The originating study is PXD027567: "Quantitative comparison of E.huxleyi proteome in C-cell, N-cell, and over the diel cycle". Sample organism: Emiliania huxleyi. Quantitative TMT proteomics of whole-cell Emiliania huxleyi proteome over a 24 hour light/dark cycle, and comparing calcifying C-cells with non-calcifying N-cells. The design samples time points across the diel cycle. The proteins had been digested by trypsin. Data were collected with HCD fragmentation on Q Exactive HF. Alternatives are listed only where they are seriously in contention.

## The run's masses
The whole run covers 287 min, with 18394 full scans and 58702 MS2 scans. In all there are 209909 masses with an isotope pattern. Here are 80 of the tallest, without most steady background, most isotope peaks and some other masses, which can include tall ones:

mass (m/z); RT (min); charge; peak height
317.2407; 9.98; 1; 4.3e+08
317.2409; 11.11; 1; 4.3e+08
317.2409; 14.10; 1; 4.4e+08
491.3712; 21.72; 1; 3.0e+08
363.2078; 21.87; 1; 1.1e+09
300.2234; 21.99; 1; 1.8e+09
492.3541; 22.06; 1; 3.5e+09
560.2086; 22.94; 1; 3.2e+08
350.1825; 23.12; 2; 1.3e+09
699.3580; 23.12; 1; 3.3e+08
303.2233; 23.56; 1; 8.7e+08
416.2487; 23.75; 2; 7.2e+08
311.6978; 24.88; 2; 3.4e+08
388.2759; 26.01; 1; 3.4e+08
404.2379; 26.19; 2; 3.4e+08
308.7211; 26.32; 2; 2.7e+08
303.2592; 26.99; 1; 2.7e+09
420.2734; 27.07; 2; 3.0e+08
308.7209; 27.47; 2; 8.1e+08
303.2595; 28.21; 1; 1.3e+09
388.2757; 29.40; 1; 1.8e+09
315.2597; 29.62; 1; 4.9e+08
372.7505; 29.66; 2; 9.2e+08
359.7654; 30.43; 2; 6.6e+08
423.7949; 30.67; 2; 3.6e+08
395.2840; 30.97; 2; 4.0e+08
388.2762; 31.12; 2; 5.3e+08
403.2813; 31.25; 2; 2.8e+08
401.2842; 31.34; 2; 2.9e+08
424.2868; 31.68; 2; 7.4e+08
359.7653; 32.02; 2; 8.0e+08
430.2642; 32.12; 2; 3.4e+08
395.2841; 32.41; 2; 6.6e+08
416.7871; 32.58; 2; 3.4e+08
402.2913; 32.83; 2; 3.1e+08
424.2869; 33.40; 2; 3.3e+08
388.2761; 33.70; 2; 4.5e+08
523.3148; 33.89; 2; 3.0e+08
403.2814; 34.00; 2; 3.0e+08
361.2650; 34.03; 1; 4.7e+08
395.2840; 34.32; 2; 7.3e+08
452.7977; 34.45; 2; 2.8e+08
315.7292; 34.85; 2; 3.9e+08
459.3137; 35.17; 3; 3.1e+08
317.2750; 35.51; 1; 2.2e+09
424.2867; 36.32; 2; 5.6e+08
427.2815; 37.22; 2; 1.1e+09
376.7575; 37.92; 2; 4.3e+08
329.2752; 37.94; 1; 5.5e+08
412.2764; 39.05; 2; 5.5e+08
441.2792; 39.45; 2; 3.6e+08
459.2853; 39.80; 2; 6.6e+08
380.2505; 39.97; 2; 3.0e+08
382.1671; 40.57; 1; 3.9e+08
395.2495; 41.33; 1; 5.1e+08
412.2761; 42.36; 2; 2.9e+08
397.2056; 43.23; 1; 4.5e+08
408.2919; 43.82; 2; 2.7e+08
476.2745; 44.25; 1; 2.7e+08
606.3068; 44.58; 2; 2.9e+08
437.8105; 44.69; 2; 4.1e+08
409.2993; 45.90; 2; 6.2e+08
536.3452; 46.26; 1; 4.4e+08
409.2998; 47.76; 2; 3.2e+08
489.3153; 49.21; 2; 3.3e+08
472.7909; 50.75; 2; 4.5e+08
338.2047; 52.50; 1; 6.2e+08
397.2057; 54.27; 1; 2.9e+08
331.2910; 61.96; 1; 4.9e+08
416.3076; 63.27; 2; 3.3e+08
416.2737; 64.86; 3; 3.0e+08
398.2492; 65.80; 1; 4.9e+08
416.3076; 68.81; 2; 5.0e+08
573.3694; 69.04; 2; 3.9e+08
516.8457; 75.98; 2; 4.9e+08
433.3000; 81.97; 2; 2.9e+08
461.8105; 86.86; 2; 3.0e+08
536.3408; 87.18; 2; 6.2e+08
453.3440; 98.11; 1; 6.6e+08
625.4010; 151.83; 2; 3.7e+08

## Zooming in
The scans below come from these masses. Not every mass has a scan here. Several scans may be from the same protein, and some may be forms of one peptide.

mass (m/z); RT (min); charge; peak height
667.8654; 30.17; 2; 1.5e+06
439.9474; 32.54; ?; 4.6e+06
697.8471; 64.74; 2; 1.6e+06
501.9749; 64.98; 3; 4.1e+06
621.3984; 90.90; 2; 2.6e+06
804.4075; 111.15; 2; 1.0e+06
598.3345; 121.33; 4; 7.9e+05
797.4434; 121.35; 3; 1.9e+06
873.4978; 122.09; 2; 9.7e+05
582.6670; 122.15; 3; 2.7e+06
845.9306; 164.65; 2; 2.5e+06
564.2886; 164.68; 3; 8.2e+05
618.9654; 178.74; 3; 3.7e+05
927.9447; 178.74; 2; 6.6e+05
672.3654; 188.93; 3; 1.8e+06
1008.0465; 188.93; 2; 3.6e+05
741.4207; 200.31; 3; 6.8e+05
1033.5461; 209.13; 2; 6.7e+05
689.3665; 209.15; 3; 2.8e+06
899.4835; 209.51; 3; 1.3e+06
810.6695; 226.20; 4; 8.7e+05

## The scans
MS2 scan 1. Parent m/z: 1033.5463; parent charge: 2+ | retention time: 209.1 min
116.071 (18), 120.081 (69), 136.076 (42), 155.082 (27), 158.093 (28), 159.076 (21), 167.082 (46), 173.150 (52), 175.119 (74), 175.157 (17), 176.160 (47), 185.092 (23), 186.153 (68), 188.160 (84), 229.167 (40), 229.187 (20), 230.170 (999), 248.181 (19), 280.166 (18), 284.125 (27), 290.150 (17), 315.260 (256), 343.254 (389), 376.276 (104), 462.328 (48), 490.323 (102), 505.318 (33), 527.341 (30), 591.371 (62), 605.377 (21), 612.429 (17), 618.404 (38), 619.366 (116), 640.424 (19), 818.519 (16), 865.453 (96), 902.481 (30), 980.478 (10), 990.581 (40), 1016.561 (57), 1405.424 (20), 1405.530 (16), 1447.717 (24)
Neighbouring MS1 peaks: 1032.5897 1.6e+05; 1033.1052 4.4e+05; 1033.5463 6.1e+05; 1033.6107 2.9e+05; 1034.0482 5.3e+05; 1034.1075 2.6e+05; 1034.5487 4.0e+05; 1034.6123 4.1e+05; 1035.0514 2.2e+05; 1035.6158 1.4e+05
Assignment: [TMT6plex]-LFEPGEIADFGAASVASR (very likely)
Annotated peaks: [(230.170, "cleaved tag"), (343.254, "b1"), (315.260, "a1"), (619.366, "b3"), (490.323, "b2"), (865.453, "y9"), (175.119, "y1"), (120.081, "F immonium"), (591.371, "a3"), (462.328, "a2"), (902.481, "b6"), (158.093, "y1-NH3"), (284.125, "EPG internal"), (1447.717, "y15"), (980.478, "y10")]
Probably mixed in: [TMT6plex]-LPSLTAGSGYASLLEK[TMT6plex] [z=2] - y1 376.276, y2 505.318, b3 527.341, y3 618.404, b4 640.424, y5 818.519

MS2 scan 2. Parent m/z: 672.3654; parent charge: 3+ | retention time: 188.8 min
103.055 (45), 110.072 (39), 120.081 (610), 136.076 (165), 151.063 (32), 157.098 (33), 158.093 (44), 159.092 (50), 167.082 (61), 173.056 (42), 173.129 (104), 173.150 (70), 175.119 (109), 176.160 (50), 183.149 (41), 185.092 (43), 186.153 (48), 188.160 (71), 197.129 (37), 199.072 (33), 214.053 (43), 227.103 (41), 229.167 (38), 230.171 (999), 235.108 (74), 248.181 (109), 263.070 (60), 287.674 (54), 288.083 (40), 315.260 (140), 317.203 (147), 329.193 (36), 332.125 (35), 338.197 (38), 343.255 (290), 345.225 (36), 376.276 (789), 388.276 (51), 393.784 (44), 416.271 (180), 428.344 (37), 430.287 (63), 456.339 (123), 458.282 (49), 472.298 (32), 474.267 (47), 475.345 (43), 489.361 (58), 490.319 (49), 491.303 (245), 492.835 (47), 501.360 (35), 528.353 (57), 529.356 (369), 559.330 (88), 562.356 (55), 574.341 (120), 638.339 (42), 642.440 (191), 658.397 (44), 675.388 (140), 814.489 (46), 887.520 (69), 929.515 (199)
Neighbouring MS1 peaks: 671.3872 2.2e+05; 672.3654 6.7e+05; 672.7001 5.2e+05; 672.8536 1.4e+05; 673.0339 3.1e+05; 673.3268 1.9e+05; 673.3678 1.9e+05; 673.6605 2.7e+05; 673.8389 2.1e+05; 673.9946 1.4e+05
Assignment: [TMT6plex]-SVLLGDDFSITM[Oxidation]DK[TMT6plex] (near certain)
Annotated peaks: [(230.171, "cleaved tag"), (376.276, "y1"), (120.081, "F immonium"), (529.356, "b3"), (491.303, "y2"), (929.515, "b7"), (642.440, "b4"), (416.271, "b2"), (317.203, "b1"), (675.388, "y4-CH4SO"), (574.341, "y3-CH4SO"), (235.108, "FS internal"), (263.070, "M[Oxidation]D internal"), (388.276, "a2"), (814.489, "b6"), (638.339, "y3"), (173.056, "GD internal"), (288.083, "GDD internal"), (501.360, "a3")]

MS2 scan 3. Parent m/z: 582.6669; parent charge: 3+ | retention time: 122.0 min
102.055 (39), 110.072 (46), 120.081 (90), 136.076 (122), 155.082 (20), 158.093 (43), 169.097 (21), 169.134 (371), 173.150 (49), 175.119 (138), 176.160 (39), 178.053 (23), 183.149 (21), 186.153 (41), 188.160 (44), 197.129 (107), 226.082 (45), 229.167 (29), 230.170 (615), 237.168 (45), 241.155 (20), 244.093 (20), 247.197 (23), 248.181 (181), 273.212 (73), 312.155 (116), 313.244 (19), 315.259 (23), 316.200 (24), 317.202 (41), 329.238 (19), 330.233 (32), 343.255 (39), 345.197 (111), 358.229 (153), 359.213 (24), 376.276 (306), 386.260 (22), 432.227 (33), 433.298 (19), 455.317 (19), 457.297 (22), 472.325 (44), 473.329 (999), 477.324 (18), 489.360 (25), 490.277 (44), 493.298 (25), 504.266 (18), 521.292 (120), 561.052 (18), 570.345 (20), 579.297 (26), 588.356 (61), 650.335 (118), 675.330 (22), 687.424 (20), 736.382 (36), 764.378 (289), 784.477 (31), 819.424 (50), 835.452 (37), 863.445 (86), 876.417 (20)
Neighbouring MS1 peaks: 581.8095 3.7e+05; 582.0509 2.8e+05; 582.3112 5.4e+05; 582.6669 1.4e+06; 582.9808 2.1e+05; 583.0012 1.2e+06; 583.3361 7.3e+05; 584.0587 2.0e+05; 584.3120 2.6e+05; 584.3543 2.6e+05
Assignment: [TMT6plex]-QYENVVPVDPK[TMT6plex] (near certain)
Annotated peaks: [(473.329, "y2"), (230.170, "cleaved tag"), (169.134, "VP-CO internal"), (376.276, "y1"), (764.378, "b4"), (358.229, "b1"), (136.076, "Y immonium"), (521.292, "b2"), (650.335, "b3"), (312.155, "PVD internal"), (197.129, "VP internal"), (863.445, "b5"), (588.356, "y3"), (237.168, "y2++"), (226.082, "EN-H2O internal"), (102.055, "E immonium"), (835.452, "a5"), (736.382, "a4"), (330.233, "a1"), (784.477, "y5"), (493.298, "a2"), (570.345, "y3-H2O"), (687.424, "y4"), (244.093, "EN internal"), (455.317, "y2-H2O"), (504.266, "b2-NH3")]

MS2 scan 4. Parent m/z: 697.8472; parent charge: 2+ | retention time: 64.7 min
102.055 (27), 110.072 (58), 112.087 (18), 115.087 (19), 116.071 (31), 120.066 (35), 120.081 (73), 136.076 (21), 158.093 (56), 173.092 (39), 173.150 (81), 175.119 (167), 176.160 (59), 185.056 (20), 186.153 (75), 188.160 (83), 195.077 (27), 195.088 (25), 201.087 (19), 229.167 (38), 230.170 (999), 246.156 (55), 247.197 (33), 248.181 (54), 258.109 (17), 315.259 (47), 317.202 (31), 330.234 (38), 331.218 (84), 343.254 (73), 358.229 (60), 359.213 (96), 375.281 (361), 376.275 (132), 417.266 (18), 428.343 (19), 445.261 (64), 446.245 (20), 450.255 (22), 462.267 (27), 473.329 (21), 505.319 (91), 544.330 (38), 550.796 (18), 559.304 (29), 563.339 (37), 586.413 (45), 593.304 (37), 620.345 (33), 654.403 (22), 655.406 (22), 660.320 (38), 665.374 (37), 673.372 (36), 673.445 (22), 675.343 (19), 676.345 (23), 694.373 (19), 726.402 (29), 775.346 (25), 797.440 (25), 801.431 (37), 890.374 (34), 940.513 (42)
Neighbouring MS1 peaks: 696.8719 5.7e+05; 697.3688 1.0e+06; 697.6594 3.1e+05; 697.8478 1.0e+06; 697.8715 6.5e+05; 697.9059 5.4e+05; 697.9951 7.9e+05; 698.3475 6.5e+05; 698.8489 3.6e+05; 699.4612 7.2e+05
Assignment: [TMT6plex]-EWDDDEK[TMT6plex] (very likely)
Annotated peaks: [(230.170, "cleaved tag"), (376.275, "y1"), (359.213, "b1"), (505.319, "y2"), (331.218, "a1"), (660.320, "b3"), (890.374, "b5"), (620.345, "y3"), (102.055, "E immonium"), (775.346, "b4")]

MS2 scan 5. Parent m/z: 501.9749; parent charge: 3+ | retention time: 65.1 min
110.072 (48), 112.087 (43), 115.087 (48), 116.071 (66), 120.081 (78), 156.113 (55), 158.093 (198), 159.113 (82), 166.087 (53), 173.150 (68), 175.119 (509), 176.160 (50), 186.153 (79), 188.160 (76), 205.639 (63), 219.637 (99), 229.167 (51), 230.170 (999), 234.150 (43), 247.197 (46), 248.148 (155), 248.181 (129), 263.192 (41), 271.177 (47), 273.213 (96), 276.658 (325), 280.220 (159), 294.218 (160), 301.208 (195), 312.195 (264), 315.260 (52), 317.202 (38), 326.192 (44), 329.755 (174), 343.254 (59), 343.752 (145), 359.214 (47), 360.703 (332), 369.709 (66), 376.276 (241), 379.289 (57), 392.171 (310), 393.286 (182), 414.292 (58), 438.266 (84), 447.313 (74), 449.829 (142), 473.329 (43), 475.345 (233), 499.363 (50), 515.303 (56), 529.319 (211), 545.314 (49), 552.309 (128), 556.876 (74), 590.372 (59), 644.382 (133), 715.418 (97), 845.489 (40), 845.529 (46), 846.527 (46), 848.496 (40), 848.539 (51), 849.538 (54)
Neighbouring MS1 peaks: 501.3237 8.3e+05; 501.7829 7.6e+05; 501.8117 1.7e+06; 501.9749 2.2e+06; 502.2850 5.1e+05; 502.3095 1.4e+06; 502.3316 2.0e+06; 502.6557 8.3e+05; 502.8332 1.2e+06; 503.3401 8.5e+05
Assignment: [TMT6plex]-K[TMT6plex]VVLVDGC[Carbamidomethyl]R (very likely)
Annotated peaks: [(230.170, "cleaved tag"), (175.119, "y1"), (392.171, "y3"), (158.093, "y1-NH3"), (393.286, "b3++"), (294.218, "b1++"), (343.752, "b2++"), (449.829, "b4++"), (556.876, "b6++"), (499.363, "b5++"), (112.087, "R-NH3 immonium")]

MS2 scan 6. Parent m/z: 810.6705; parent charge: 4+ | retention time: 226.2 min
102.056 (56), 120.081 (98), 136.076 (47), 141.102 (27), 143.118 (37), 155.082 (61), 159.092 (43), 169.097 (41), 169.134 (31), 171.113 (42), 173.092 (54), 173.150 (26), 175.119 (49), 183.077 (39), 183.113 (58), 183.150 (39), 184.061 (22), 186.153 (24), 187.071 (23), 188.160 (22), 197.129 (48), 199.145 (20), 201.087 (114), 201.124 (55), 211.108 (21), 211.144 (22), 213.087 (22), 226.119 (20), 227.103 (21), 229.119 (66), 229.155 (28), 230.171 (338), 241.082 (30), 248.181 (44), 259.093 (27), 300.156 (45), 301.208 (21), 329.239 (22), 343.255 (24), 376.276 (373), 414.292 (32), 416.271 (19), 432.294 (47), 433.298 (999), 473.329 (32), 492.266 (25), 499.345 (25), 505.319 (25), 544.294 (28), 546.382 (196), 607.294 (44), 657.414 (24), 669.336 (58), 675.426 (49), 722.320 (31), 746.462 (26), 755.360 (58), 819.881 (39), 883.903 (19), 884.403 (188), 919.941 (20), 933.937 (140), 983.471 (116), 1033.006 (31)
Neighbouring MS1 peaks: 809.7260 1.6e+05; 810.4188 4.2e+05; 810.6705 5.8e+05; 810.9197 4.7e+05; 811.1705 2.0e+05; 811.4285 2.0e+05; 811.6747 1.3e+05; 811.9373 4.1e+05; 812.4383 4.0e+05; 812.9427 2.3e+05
Assignment: [TMT6plex]-FDDDEEK[TMT6plex]GDEEVVVAEVEAELGK[TMT6plex] picked at isotope +1 (near certain)
Annotated peaks: [(433.298, "y2"), (376.276, "y1"), (230.171, "cleaved tag"), (546.382, "y3"), (884.403, "b11++"), (933.937, "b12++"), (983.471, "b13++"), (201.087, "AE internal"), (120.081, "F immonium"), (229.119, "EV internal"), (669.336, "b7++"), (755.360, "b9++"), (102.056, "E immonium"), (201.124, "EV-CO internal"), (173.092, "AE-CO internal"), (675.426, "y4"), (300.156, "VAE internal"), (607.294, "b3"), (171.113, "VA internal"), (819.881, "b10++"), (183.077, "AE-H2O internal"), (143.118, "VA-CO internal"), (1033.006, "b14++"), (722.320, "b4"), (241.082, "EE-H2O internal"), (259.093, "EE internal"), (746.462, "y5"), (492.266, "b2"), (657.414, "y4-H2O"), (211.108, "EV-H2O internal"), (199.145, "VV internal"), (416.271, "y2-NH3")]

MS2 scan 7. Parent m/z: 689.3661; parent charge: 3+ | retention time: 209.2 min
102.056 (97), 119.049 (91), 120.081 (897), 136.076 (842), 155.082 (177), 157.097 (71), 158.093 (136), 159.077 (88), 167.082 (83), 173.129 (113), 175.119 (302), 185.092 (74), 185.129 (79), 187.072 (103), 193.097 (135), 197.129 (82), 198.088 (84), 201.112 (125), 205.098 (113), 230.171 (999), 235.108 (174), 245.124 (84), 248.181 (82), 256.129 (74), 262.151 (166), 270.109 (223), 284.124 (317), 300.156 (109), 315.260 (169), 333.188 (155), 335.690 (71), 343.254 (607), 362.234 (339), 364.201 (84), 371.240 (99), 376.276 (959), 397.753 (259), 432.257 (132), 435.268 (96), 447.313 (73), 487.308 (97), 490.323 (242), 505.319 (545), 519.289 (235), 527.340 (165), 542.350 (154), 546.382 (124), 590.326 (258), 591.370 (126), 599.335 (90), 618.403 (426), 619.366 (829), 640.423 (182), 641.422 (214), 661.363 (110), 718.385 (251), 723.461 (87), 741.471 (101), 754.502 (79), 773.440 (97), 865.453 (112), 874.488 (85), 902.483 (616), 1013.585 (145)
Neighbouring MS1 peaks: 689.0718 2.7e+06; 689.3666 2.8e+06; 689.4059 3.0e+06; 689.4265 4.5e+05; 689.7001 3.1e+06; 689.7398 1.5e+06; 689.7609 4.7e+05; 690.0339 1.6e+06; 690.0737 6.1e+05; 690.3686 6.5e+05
Same neutral mass as scan 1, in a different charge state and at about the same time. Recurring here: that scan's b1, b2, b3, b6, y1 and y9.
Assignment: [TMT6plex]-LFEPGEIADFGAASVASR (near certain)
Annotated peaks: [(230.171, "cleaved tag"), (120.081, "F immonium"), (619.366, "b3"), (902.483, "b6"), (343.254, "b1"), (284.124, "EPG internal"), (175.119, "y1"), (590.326, "y6"), (718.385, "y8"), (490.323, "b2"), (519.289, "y5"), (315.260, "a1"), (262.151, "y2"), (333.188, "y3"), (158.093, "y1-NH3"), (432.257, "y4"), (591.370, "a3"), (865.453, "y9"), (661.363, "y7"), (300.156, "GEI internal"), (773.440, "b5"), (102.056, "E immonium"), (874.488, "a6"), (245.124, "y2-NH3")]
Probably mixed in: [TMT6plex]-LPSLTAGSGYASLLEK[TMT6plex] [z=3] - y1 376.276, y2 505.319, b3 527.340, y3 618.403, b4 640.423, b5 741.471, b9 1013.585

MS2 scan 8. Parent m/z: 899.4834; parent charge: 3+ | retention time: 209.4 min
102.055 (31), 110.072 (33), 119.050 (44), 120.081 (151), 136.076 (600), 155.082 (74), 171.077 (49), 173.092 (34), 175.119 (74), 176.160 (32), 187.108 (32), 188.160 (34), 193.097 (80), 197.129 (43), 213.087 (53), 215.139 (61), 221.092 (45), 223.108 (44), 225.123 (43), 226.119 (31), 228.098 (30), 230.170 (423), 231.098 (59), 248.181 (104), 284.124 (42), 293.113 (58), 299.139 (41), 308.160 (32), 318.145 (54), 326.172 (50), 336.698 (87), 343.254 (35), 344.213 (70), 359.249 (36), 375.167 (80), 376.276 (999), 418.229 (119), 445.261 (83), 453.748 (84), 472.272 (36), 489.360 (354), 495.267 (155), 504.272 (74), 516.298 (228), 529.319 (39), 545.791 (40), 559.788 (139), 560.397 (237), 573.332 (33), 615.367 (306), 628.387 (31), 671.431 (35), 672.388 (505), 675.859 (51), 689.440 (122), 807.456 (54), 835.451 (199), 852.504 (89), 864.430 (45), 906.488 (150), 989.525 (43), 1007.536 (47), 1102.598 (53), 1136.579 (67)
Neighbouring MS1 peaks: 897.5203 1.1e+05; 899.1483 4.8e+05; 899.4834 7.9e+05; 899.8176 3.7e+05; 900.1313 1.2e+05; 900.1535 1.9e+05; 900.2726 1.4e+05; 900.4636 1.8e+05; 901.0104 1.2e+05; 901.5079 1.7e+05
Assignment: [TMT6plex]-NTAVGYATELTSGVSYYEAIK[TMT6plex] picked at isotope +1 (near certain)
Annotated peaks: [(376.276, "y1"), (136.076, "Y immonium"), (672.388, "b5"), (230.170, "cleaved tag"), (489.360, "y2"), (615.367, "b4"), (560.397, "y3"), (516.298, "b3"), (835.451, "b6"), (906.488, "b7"), (689.440, "y4"), (852.504, "y5"), (445.261, "b2"), (193.097, "GY-CO internal"), (155.082, "TA-H2O internal"), (344.213, "b1"), (1136.579, "b9"), (215.139, "LT internal"), (231.098, "TE internal"), (293.113, "YE internal"), (807.456, "a6"), (1102.598, "y7"), (213.087, "TE-H2O internal"), (1007.536, "b8"), (221.092, "GY internal"), (197.129, "LT-H2O internal"), (989.525, "b8-H2O"), (359.249, "y1-NH3"), (671.431, "y4-H2O"), (173.092, "TA internal"), (187.108, "VS internal"), (102.055, "E immonium")]

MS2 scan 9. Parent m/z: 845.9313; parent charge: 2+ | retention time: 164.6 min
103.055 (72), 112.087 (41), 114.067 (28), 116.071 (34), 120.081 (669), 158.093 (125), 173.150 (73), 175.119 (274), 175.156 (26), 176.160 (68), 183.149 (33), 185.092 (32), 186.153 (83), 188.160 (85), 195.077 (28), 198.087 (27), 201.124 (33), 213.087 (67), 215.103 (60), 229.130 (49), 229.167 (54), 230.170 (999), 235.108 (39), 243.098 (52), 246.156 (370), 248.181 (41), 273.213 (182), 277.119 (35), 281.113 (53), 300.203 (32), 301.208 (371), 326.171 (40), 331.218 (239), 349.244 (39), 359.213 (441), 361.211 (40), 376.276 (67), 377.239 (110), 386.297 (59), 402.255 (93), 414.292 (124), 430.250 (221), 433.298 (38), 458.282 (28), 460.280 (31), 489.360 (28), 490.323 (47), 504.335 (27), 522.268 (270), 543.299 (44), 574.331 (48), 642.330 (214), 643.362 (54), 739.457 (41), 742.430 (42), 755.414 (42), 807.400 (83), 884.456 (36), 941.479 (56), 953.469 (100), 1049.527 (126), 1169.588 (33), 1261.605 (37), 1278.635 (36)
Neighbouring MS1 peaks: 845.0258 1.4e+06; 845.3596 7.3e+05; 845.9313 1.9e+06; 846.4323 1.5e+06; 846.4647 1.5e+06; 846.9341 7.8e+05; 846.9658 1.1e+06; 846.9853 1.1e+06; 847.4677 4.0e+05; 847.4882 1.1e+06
Assignment: [TMT6plex]-EAPDLEGLDFEAR (near certain)
Annotated peaks: [(230.170, "cleaved tag"), (120.081, "F immonium"), (359.213, "b1"), (246.156, "y2"), (175.119, "y1"), (522.268, "y4"), (331.218, "a1"), (430.250, "b2"), (642.330, "b4"), (1049.527, "y9"), (158.093, "y1-NH3"), (402.255, "a2"), (807.400, "y7"), (213.087, "PD internal"), (941.479, "b7"), (229.130, "y2-NH3"), (755.414, "b5"), (112.087, "R-NH3 immonium"), (326.171, "PDL internal"), (1261.605, "y11"), (884.456, "b6"), (277.119, "FE internal"), (1169.588, "b9"), (185.092, "PD-CO internal")]

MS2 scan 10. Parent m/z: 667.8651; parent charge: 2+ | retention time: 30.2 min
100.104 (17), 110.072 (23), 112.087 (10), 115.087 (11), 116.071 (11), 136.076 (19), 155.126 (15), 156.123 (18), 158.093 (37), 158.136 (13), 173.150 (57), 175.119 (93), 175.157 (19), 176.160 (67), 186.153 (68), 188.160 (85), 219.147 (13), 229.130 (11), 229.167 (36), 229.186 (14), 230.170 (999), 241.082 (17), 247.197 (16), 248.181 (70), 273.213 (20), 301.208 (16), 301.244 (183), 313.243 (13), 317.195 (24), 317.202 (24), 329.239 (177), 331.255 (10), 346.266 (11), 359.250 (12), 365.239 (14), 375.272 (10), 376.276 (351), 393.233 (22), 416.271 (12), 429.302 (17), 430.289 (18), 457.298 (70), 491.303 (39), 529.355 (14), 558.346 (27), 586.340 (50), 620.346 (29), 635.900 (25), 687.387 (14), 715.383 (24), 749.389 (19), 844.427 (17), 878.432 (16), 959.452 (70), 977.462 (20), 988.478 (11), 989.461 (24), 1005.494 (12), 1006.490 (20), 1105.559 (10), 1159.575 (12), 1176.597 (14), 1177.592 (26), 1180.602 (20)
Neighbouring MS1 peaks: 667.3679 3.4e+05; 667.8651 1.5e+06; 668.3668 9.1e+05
Assignment: [TMT6plex]-VQEEEDK[TMT6plex] (near certain)
Annotated peaks: [(230.170, "cleaved tag"), (376.276, "y1"), (301.244, "a1"), (329.239, "b1"), (959.452, "b6"), (457.298, "b2"), (586.340, "b3"), (491.303, "y2"), (620.346, "y3"), (558.346, "a3"), (989.461, "y6-NH3"), (715.383, "b4"), (1006.490, "y6"), (749.389, "y4"), (429.302, "a2"), (844.427, "b5"), (878.432, "y5"), (687.387, "a4"), (359.250, "y1-NH3"), (988.478, "y6-H2O")]

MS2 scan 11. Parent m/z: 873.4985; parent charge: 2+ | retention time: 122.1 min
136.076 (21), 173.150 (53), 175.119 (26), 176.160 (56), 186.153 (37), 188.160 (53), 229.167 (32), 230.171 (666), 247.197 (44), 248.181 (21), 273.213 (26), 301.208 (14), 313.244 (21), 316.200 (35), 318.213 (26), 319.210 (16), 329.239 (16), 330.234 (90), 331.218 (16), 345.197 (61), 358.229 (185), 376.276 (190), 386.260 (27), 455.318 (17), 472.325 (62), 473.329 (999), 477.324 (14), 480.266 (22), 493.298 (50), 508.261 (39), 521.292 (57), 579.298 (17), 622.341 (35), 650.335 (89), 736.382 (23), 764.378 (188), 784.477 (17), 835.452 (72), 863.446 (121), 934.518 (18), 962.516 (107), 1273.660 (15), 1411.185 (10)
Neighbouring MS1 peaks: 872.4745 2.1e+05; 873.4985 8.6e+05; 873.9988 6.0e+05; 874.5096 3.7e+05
The same neutral mass as scan 3, in a different charge state and at about the same time. The peaks in common include that scan's b1, b2, b3, b4, b5, y1, y2 and y5.
Assignment: [TMT6plex]-QYENVVPVDPK[TMT6plex] (near certain)
Annotated peaks: [(473.329, "y2"), (230.171, "cleaved tag"), (376.276, "y1"), (764.378, "b4"), (358.229, "b1"), (863.446, "b5"), (962.516, "b6"), (330.234, "a1"), (650.335, "b3"), (835.452, "a5"), (521.292, "b2"), (493.298, "a2"), (622.341, "a3"), (736.382, "a4"), (136.076, "Y immonium"), (934.518, "a6"), (455.318, "y2-H2O"), (784.477, "y5"), (1273.660, "b9")]

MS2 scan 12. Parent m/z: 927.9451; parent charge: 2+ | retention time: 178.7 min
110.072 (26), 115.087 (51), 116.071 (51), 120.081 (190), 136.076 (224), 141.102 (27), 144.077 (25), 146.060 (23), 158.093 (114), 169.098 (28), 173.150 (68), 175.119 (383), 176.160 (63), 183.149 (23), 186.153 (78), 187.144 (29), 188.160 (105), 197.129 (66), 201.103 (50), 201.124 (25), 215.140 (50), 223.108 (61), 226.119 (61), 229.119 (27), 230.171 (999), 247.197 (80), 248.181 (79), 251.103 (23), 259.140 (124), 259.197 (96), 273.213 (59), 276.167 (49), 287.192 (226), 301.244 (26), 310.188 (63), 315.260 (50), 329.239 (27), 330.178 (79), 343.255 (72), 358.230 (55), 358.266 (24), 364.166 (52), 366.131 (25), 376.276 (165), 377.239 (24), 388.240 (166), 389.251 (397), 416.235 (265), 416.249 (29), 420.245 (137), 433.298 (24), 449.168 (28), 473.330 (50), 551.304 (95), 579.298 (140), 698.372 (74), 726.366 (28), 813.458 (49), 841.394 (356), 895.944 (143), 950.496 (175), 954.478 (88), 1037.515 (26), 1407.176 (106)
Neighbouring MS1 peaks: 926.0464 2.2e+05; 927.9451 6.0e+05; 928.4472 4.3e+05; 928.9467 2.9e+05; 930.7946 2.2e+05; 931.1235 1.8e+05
Assignment: [TMT6plex]-GEYFDLM[Oxidation]SYDLTR (near certain)
Annotated peaks: [(230.171, "cleaved tag"), (389.251, "y3"), (175.119, "y1"), (841.394, "b5"), (416.235, "b2"), (287.192, "b1"), (136.076, "Y immonium"), (120.081, "F immonium"), (950.496, "y8-CH4SO"), (388.240, "a2"), (895.944, "parent-CH4SO++"), (579.298, "b3"), (259.140, "y2-NH3"), (158.093, "y1-NH3"), (259.197, "a1"), (551.304, "a3"), (954.478, "b6"), (698.372, "a4"), (197.129, "LT-H2O internal"), (223.108, "SY-CO internal"), (215.140, "LT internal"), (276.167, "y2"), (187.144, "LT-CO internal"), (726.366, "b4"), (229.119, "DL internal"), (1037.515, "b7-CH4SO"), (366.131, "SYD internal"), (201.124, "DL-CO internal"), (251.103, "SY internal")]

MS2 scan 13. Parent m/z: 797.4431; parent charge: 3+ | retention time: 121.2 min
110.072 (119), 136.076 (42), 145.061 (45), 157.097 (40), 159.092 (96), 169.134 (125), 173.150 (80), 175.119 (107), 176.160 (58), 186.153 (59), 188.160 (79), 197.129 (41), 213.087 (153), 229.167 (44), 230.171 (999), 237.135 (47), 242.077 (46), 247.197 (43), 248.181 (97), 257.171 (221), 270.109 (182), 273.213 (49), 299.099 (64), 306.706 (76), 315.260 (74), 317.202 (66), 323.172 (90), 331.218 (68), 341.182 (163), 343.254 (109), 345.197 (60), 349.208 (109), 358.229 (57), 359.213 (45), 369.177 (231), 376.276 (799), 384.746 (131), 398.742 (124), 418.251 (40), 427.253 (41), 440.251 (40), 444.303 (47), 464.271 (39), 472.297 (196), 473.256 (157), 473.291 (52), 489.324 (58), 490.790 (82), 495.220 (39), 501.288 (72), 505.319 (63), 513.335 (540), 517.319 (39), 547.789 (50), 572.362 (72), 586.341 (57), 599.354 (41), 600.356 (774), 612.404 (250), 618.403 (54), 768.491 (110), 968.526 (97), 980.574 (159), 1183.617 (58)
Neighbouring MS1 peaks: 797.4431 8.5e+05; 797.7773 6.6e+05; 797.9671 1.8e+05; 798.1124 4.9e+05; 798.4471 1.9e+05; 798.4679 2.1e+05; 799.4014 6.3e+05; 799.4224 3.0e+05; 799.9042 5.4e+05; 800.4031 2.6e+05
Assignment: [TMT6plex]-LEQPVGDSGAVGAPDGVVHK[TMT6plex] (near certain)
Annotated peaks: [(230.171, "cleaved tag"), (376.276, "y1"), (600.356, "b3"), (513.335, "y2"), (612.404, "y3"), (369.177, "PVGD internal"), (257.171, "y2++"), (472.297, "b2"), (270.109, "PDG internal"), (980.574, "y7"), (213.087, "PD internal"), (169.134, "PV-CO internal"), (110.072, "H immonium"), (768.491, "y5"), (343.254, "b1"), (968.526, "b7"), (490.790, "y7++"), (306.706, "y3++"), (315.260, "a1"), (572.362, "a3"), (1183.617, "b10"), (237.135, "VH internal"), (444.303, "a2"), (145.061, "SG internal"), (197.129, "PV internal"), (157.097, "VG internal")]

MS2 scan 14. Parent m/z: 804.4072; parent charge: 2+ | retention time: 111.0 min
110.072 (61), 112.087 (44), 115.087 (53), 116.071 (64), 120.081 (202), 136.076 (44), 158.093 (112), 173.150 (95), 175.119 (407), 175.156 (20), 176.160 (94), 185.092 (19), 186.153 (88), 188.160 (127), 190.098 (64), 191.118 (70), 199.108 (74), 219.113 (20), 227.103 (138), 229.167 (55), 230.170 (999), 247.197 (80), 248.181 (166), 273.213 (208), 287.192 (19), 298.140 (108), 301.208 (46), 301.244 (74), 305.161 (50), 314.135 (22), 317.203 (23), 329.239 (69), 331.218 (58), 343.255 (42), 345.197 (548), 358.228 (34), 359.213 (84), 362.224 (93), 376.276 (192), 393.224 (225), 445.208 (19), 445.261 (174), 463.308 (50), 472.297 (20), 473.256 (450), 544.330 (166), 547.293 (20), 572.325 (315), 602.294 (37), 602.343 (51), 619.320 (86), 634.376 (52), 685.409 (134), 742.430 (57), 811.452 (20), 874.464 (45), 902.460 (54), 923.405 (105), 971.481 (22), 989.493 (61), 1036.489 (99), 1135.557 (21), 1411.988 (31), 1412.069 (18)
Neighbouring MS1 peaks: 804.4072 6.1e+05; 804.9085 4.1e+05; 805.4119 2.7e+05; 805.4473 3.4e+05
Assignment: [TMT6plex]-DQVLGC[Carbamidomethyl]SPEAFR (near certain)
Annotated peaks: [(230.170, "cleaved tag"), (345.197, "b1"), (473.256, "b2"), (175.119, "y1"), (572.325, "b3"), (393.224, "y3"), (120.081, "F immonium"), (445.261, "a2"), (544.330, "a3"), (227.103, "PE internal"), (685.409, "b4"), (158.093, "y1-NH3"), (298.140, "PEA internal"), (923.405, "y8"), (1036.489, "y9"), (619.320, "y5"), (199.108, "PE-CO internal"), (191.118, "AF-CO internal"), (989.493, "b7"), (742.430, "b5"), (902.460, "b6"), (305.161, "y2-NH3"), (874.464, "a6"), (112.087, "R-NH3 immonium"), (602.294, "y5-NH3"), (317.203, "a1"), (971.481, "b7-H2O"), (314.135, "SPE internal"), (1135.557, "y10"), (219.113, "AF internal"), (185.092, "SP internal"), (445.208, "PEAF internal")]

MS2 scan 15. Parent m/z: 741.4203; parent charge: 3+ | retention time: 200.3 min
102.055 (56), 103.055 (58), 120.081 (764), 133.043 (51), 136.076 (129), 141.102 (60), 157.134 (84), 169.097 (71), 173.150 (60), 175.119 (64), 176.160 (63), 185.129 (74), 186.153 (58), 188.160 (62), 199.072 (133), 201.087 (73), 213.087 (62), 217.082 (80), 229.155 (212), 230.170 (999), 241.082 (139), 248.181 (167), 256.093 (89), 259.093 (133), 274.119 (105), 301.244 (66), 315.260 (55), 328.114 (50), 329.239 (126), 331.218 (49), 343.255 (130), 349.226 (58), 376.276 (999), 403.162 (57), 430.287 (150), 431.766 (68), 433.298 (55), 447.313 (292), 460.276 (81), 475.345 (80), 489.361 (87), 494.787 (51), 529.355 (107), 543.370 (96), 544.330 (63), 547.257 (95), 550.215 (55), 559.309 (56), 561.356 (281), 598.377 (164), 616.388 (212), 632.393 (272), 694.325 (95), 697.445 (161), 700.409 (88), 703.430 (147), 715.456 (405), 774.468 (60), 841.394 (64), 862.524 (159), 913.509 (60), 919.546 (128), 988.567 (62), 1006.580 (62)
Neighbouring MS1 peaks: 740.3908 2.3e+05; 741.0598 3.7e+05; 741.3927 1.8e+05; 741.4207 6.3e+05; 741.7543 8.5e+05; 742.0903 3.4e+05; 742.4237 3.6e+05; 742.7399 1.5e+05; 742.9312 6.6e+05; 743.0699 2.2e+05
Assignment: [TMT6plex]-LSVSVFGSEEALAAANAK[TMT6plex] (near certain)
Annotated peaks: [(376.276, "y1"), (230.170, "cleaved tag"), (120.081, "F immonium"), (715.456, "b5"), (447.313, "y2"), (561.356, "y3"), (632.393, "y4"), (616.388, "b4"), (598.377, "b4-H2O"), (697.445, "b5-H2O"), (862.524, "b6"), (430.287, "b2"), (703.430, "y5"), (241.082, "EE-H2O internal"), (199.072, "SE-H2O internal"), (259.093, "EE internal"), (343.255, "b1"), (919.546, "b7"), (529.355, "b3"), (157.134, "AL-CO internal"), (217.082, "SE internal"), (185.129, "AL internal"), (201.087, "EA internal"), (544.330, "y3-NH3"), (1006.580, "b8"), (988.567, "b8-H2O"), (774.468, "y6"), (102.055, "E immonium"), (315.260, "a1")]

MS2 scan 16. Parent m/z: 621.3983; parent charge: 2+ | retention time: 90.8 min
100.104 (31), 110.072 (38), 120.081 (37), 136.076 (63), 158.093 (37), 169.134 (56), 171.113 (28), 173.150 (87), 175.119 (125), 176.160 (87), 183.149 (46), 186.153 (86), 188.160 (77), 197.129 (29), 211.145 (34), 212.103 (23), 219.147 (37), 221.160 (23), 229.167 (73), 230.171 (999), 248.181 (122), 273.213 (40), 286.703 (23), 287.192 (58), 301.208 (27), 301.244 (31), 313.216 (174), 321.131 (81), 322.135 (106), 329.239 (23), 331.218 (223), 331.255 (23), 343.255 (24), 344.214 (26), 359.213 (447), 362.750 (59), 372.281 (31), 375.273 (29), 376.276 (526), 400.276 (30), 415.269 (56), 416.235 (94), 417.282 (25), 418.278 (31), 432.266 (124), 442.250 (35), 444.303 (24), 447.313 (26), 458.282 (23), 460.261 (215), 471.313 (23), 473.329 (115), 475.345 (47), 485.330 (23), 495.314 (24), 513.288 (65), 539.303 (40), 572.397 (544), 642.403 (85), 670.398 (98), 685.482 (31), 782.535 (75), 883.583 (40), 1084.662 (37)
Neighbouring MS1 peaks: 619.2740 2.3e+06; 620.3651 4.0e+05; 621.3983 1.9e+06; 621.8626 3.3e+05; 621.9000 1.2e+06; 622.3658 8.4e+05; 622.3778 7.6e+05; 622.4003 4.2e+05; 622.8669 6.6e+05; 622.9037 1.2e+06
Assignment: [TMT6plex]-ETPLPVK[TMT6plex] (near certain)
Annotated peaks: [(230.171, "cleaved tag"), (572.397, "y3"), (376.276, "y1"), (359.213, "b1"), (331.218, "a1"), (460.261, "b2"), (432.266, "a2"), (670.398, "b4"), (642.403, "a4"), (782.535, "y5"), (169.134, "PV-CO internal"), (475.345, "y2"), (183.149, "PL-CO internal"), (883.583, "y6"), (539.303, "b3-H2O"), (442.250, "b2-H2O"), (211.145, "PL internal"), (685.482, "y4"), (197.129, "PV internal")]

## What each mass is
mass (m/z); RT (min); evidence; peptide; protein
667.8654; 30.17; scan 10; [TMT6plex]-VQEEEDK[TMT6plex]; Uncharacterized protein (R1DVJ1)
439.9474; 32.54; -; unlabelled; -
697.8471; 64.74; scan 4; [TMT6plex]-EWDDDEK[TMT6plex]; Uncharacterized protein (R1DVJ1)
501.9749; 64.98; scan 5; [TMT6plex]-K[TMT6plex]VVLVDGC[Carbamidomethyl]R; acetyl-CoA C-acyltransferase (A0A6V2KHM1)
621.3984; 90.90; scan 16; [TMT6plex]-ETPLPVK[TMT6plex]; Peptidase M16 (R1BHK1)
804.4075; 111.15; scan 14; [TMT6plex]-DQVLGC[Carbamidomethyl]SPEAFR; Peptidase M16 (R1BHK1)
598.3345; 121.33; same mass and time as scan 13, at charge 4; [TMT6plex]-LEQPVGDSGAVGAPDGVVHK[TMT6plex]; Peptidase M16 (R1BHK1)
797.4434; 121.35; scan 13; [TMT6plex]-LEQPVGDSGAVGAPDGVVHK[TMT6plex]; Peptidase M16 (R1BHK1)
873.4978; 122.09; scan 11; [TMT6plex]-QYENVVPVDPK[TMT6plex]; Uncharacterized protein (R1DVJ1)
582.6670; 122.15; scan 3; [TMT6plex]-QYENVVPVDPK[TMT6plex]; Uncharacterized protein (R1DVJ1)
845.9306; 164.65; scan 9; [TMT6plex]-EAPDLEGLDFEAR; Uncharacterized protein (R1DVJ1)
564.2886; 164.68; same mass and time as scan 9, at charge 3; [TMT6plex]-EAPDLEGLDFEAR; Uncharacterized protein (R1DVJ1)
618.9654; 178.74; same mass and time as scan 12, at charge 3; [TMT6plex]-GEYFDLM[Oxidation]SYDLTR; acetyl-CoA C-acyltransferase (A0A6V2KHM1)
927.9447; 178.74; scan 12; [TMT6plex]-GEYFDLM[Oxidation]SYDLTR; acetyl-CoA C-acyltransferase (A0A6V2KHM1)
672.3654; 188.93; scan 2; [TMT6plex]-SVLLGDDFSITM[Oxidation]DK[TMT6plex]; Uncharacterized protein (R1DVJ1)
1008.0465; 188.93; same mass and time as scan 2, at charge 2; [TMT6plex]-SVLLGDDFSITM[Oxidation]DK[TMT6plex]; Uncharacterized protein (R1DVJ1)
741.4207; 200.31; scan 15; [TMT6plex]-LSVSVFGSEEALAAANAK[TMT6plex]; Peptidase M16 (R1BHK1)
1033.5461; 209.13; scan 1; [TMT6plex]-LFEPGEIADFGAASVASR; Peptidase M16 (R1BHK1)
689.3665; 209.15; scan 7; [TMT6plex]-LFEPGEIADFGAASVASR; Peptidase M16 (R1BHK1)
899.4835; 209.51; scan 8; [TMT6plex]-NTAVGYATELTSGVSYYEAIK[TMT6plex] picked at isotope +1; Peptidase M16 (R1BHK1)
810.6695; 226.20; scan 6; [TMT6plex]-FDDDEEK[TMT6plex]GDEEVVVAEVEAELGK[TMT6plex] picked at isotope +1; NAH1

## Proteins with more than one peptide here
- Scans 1, 7, 8, 13, 14, 15 and 16: 6 peptides of Peptidase M16 (EMIHUDRAFT_428226, R1BHK1). These scans cover residues 666-685, 750-770, 869-886, 993-1004, 1015-1032 and 1034-1040 of its 1043 residues.
- Scans 2, 3, 4, 9, 10 and 11: 5 peptides of Uncharacterized protein (EMIHUDRAFT_425211, R1DVJ1). These scans cover residues 79-91, 98-115, 121-127 and 183-196 of its 207 residues.
- Scans 5 and 12: 2 peptides of acetyl-CoA C-acyltransferase (EHUX00137_LOCUS45, A0A6V2KHM1). These scans cover residues 41-49 and 57-69 of its 461 residues.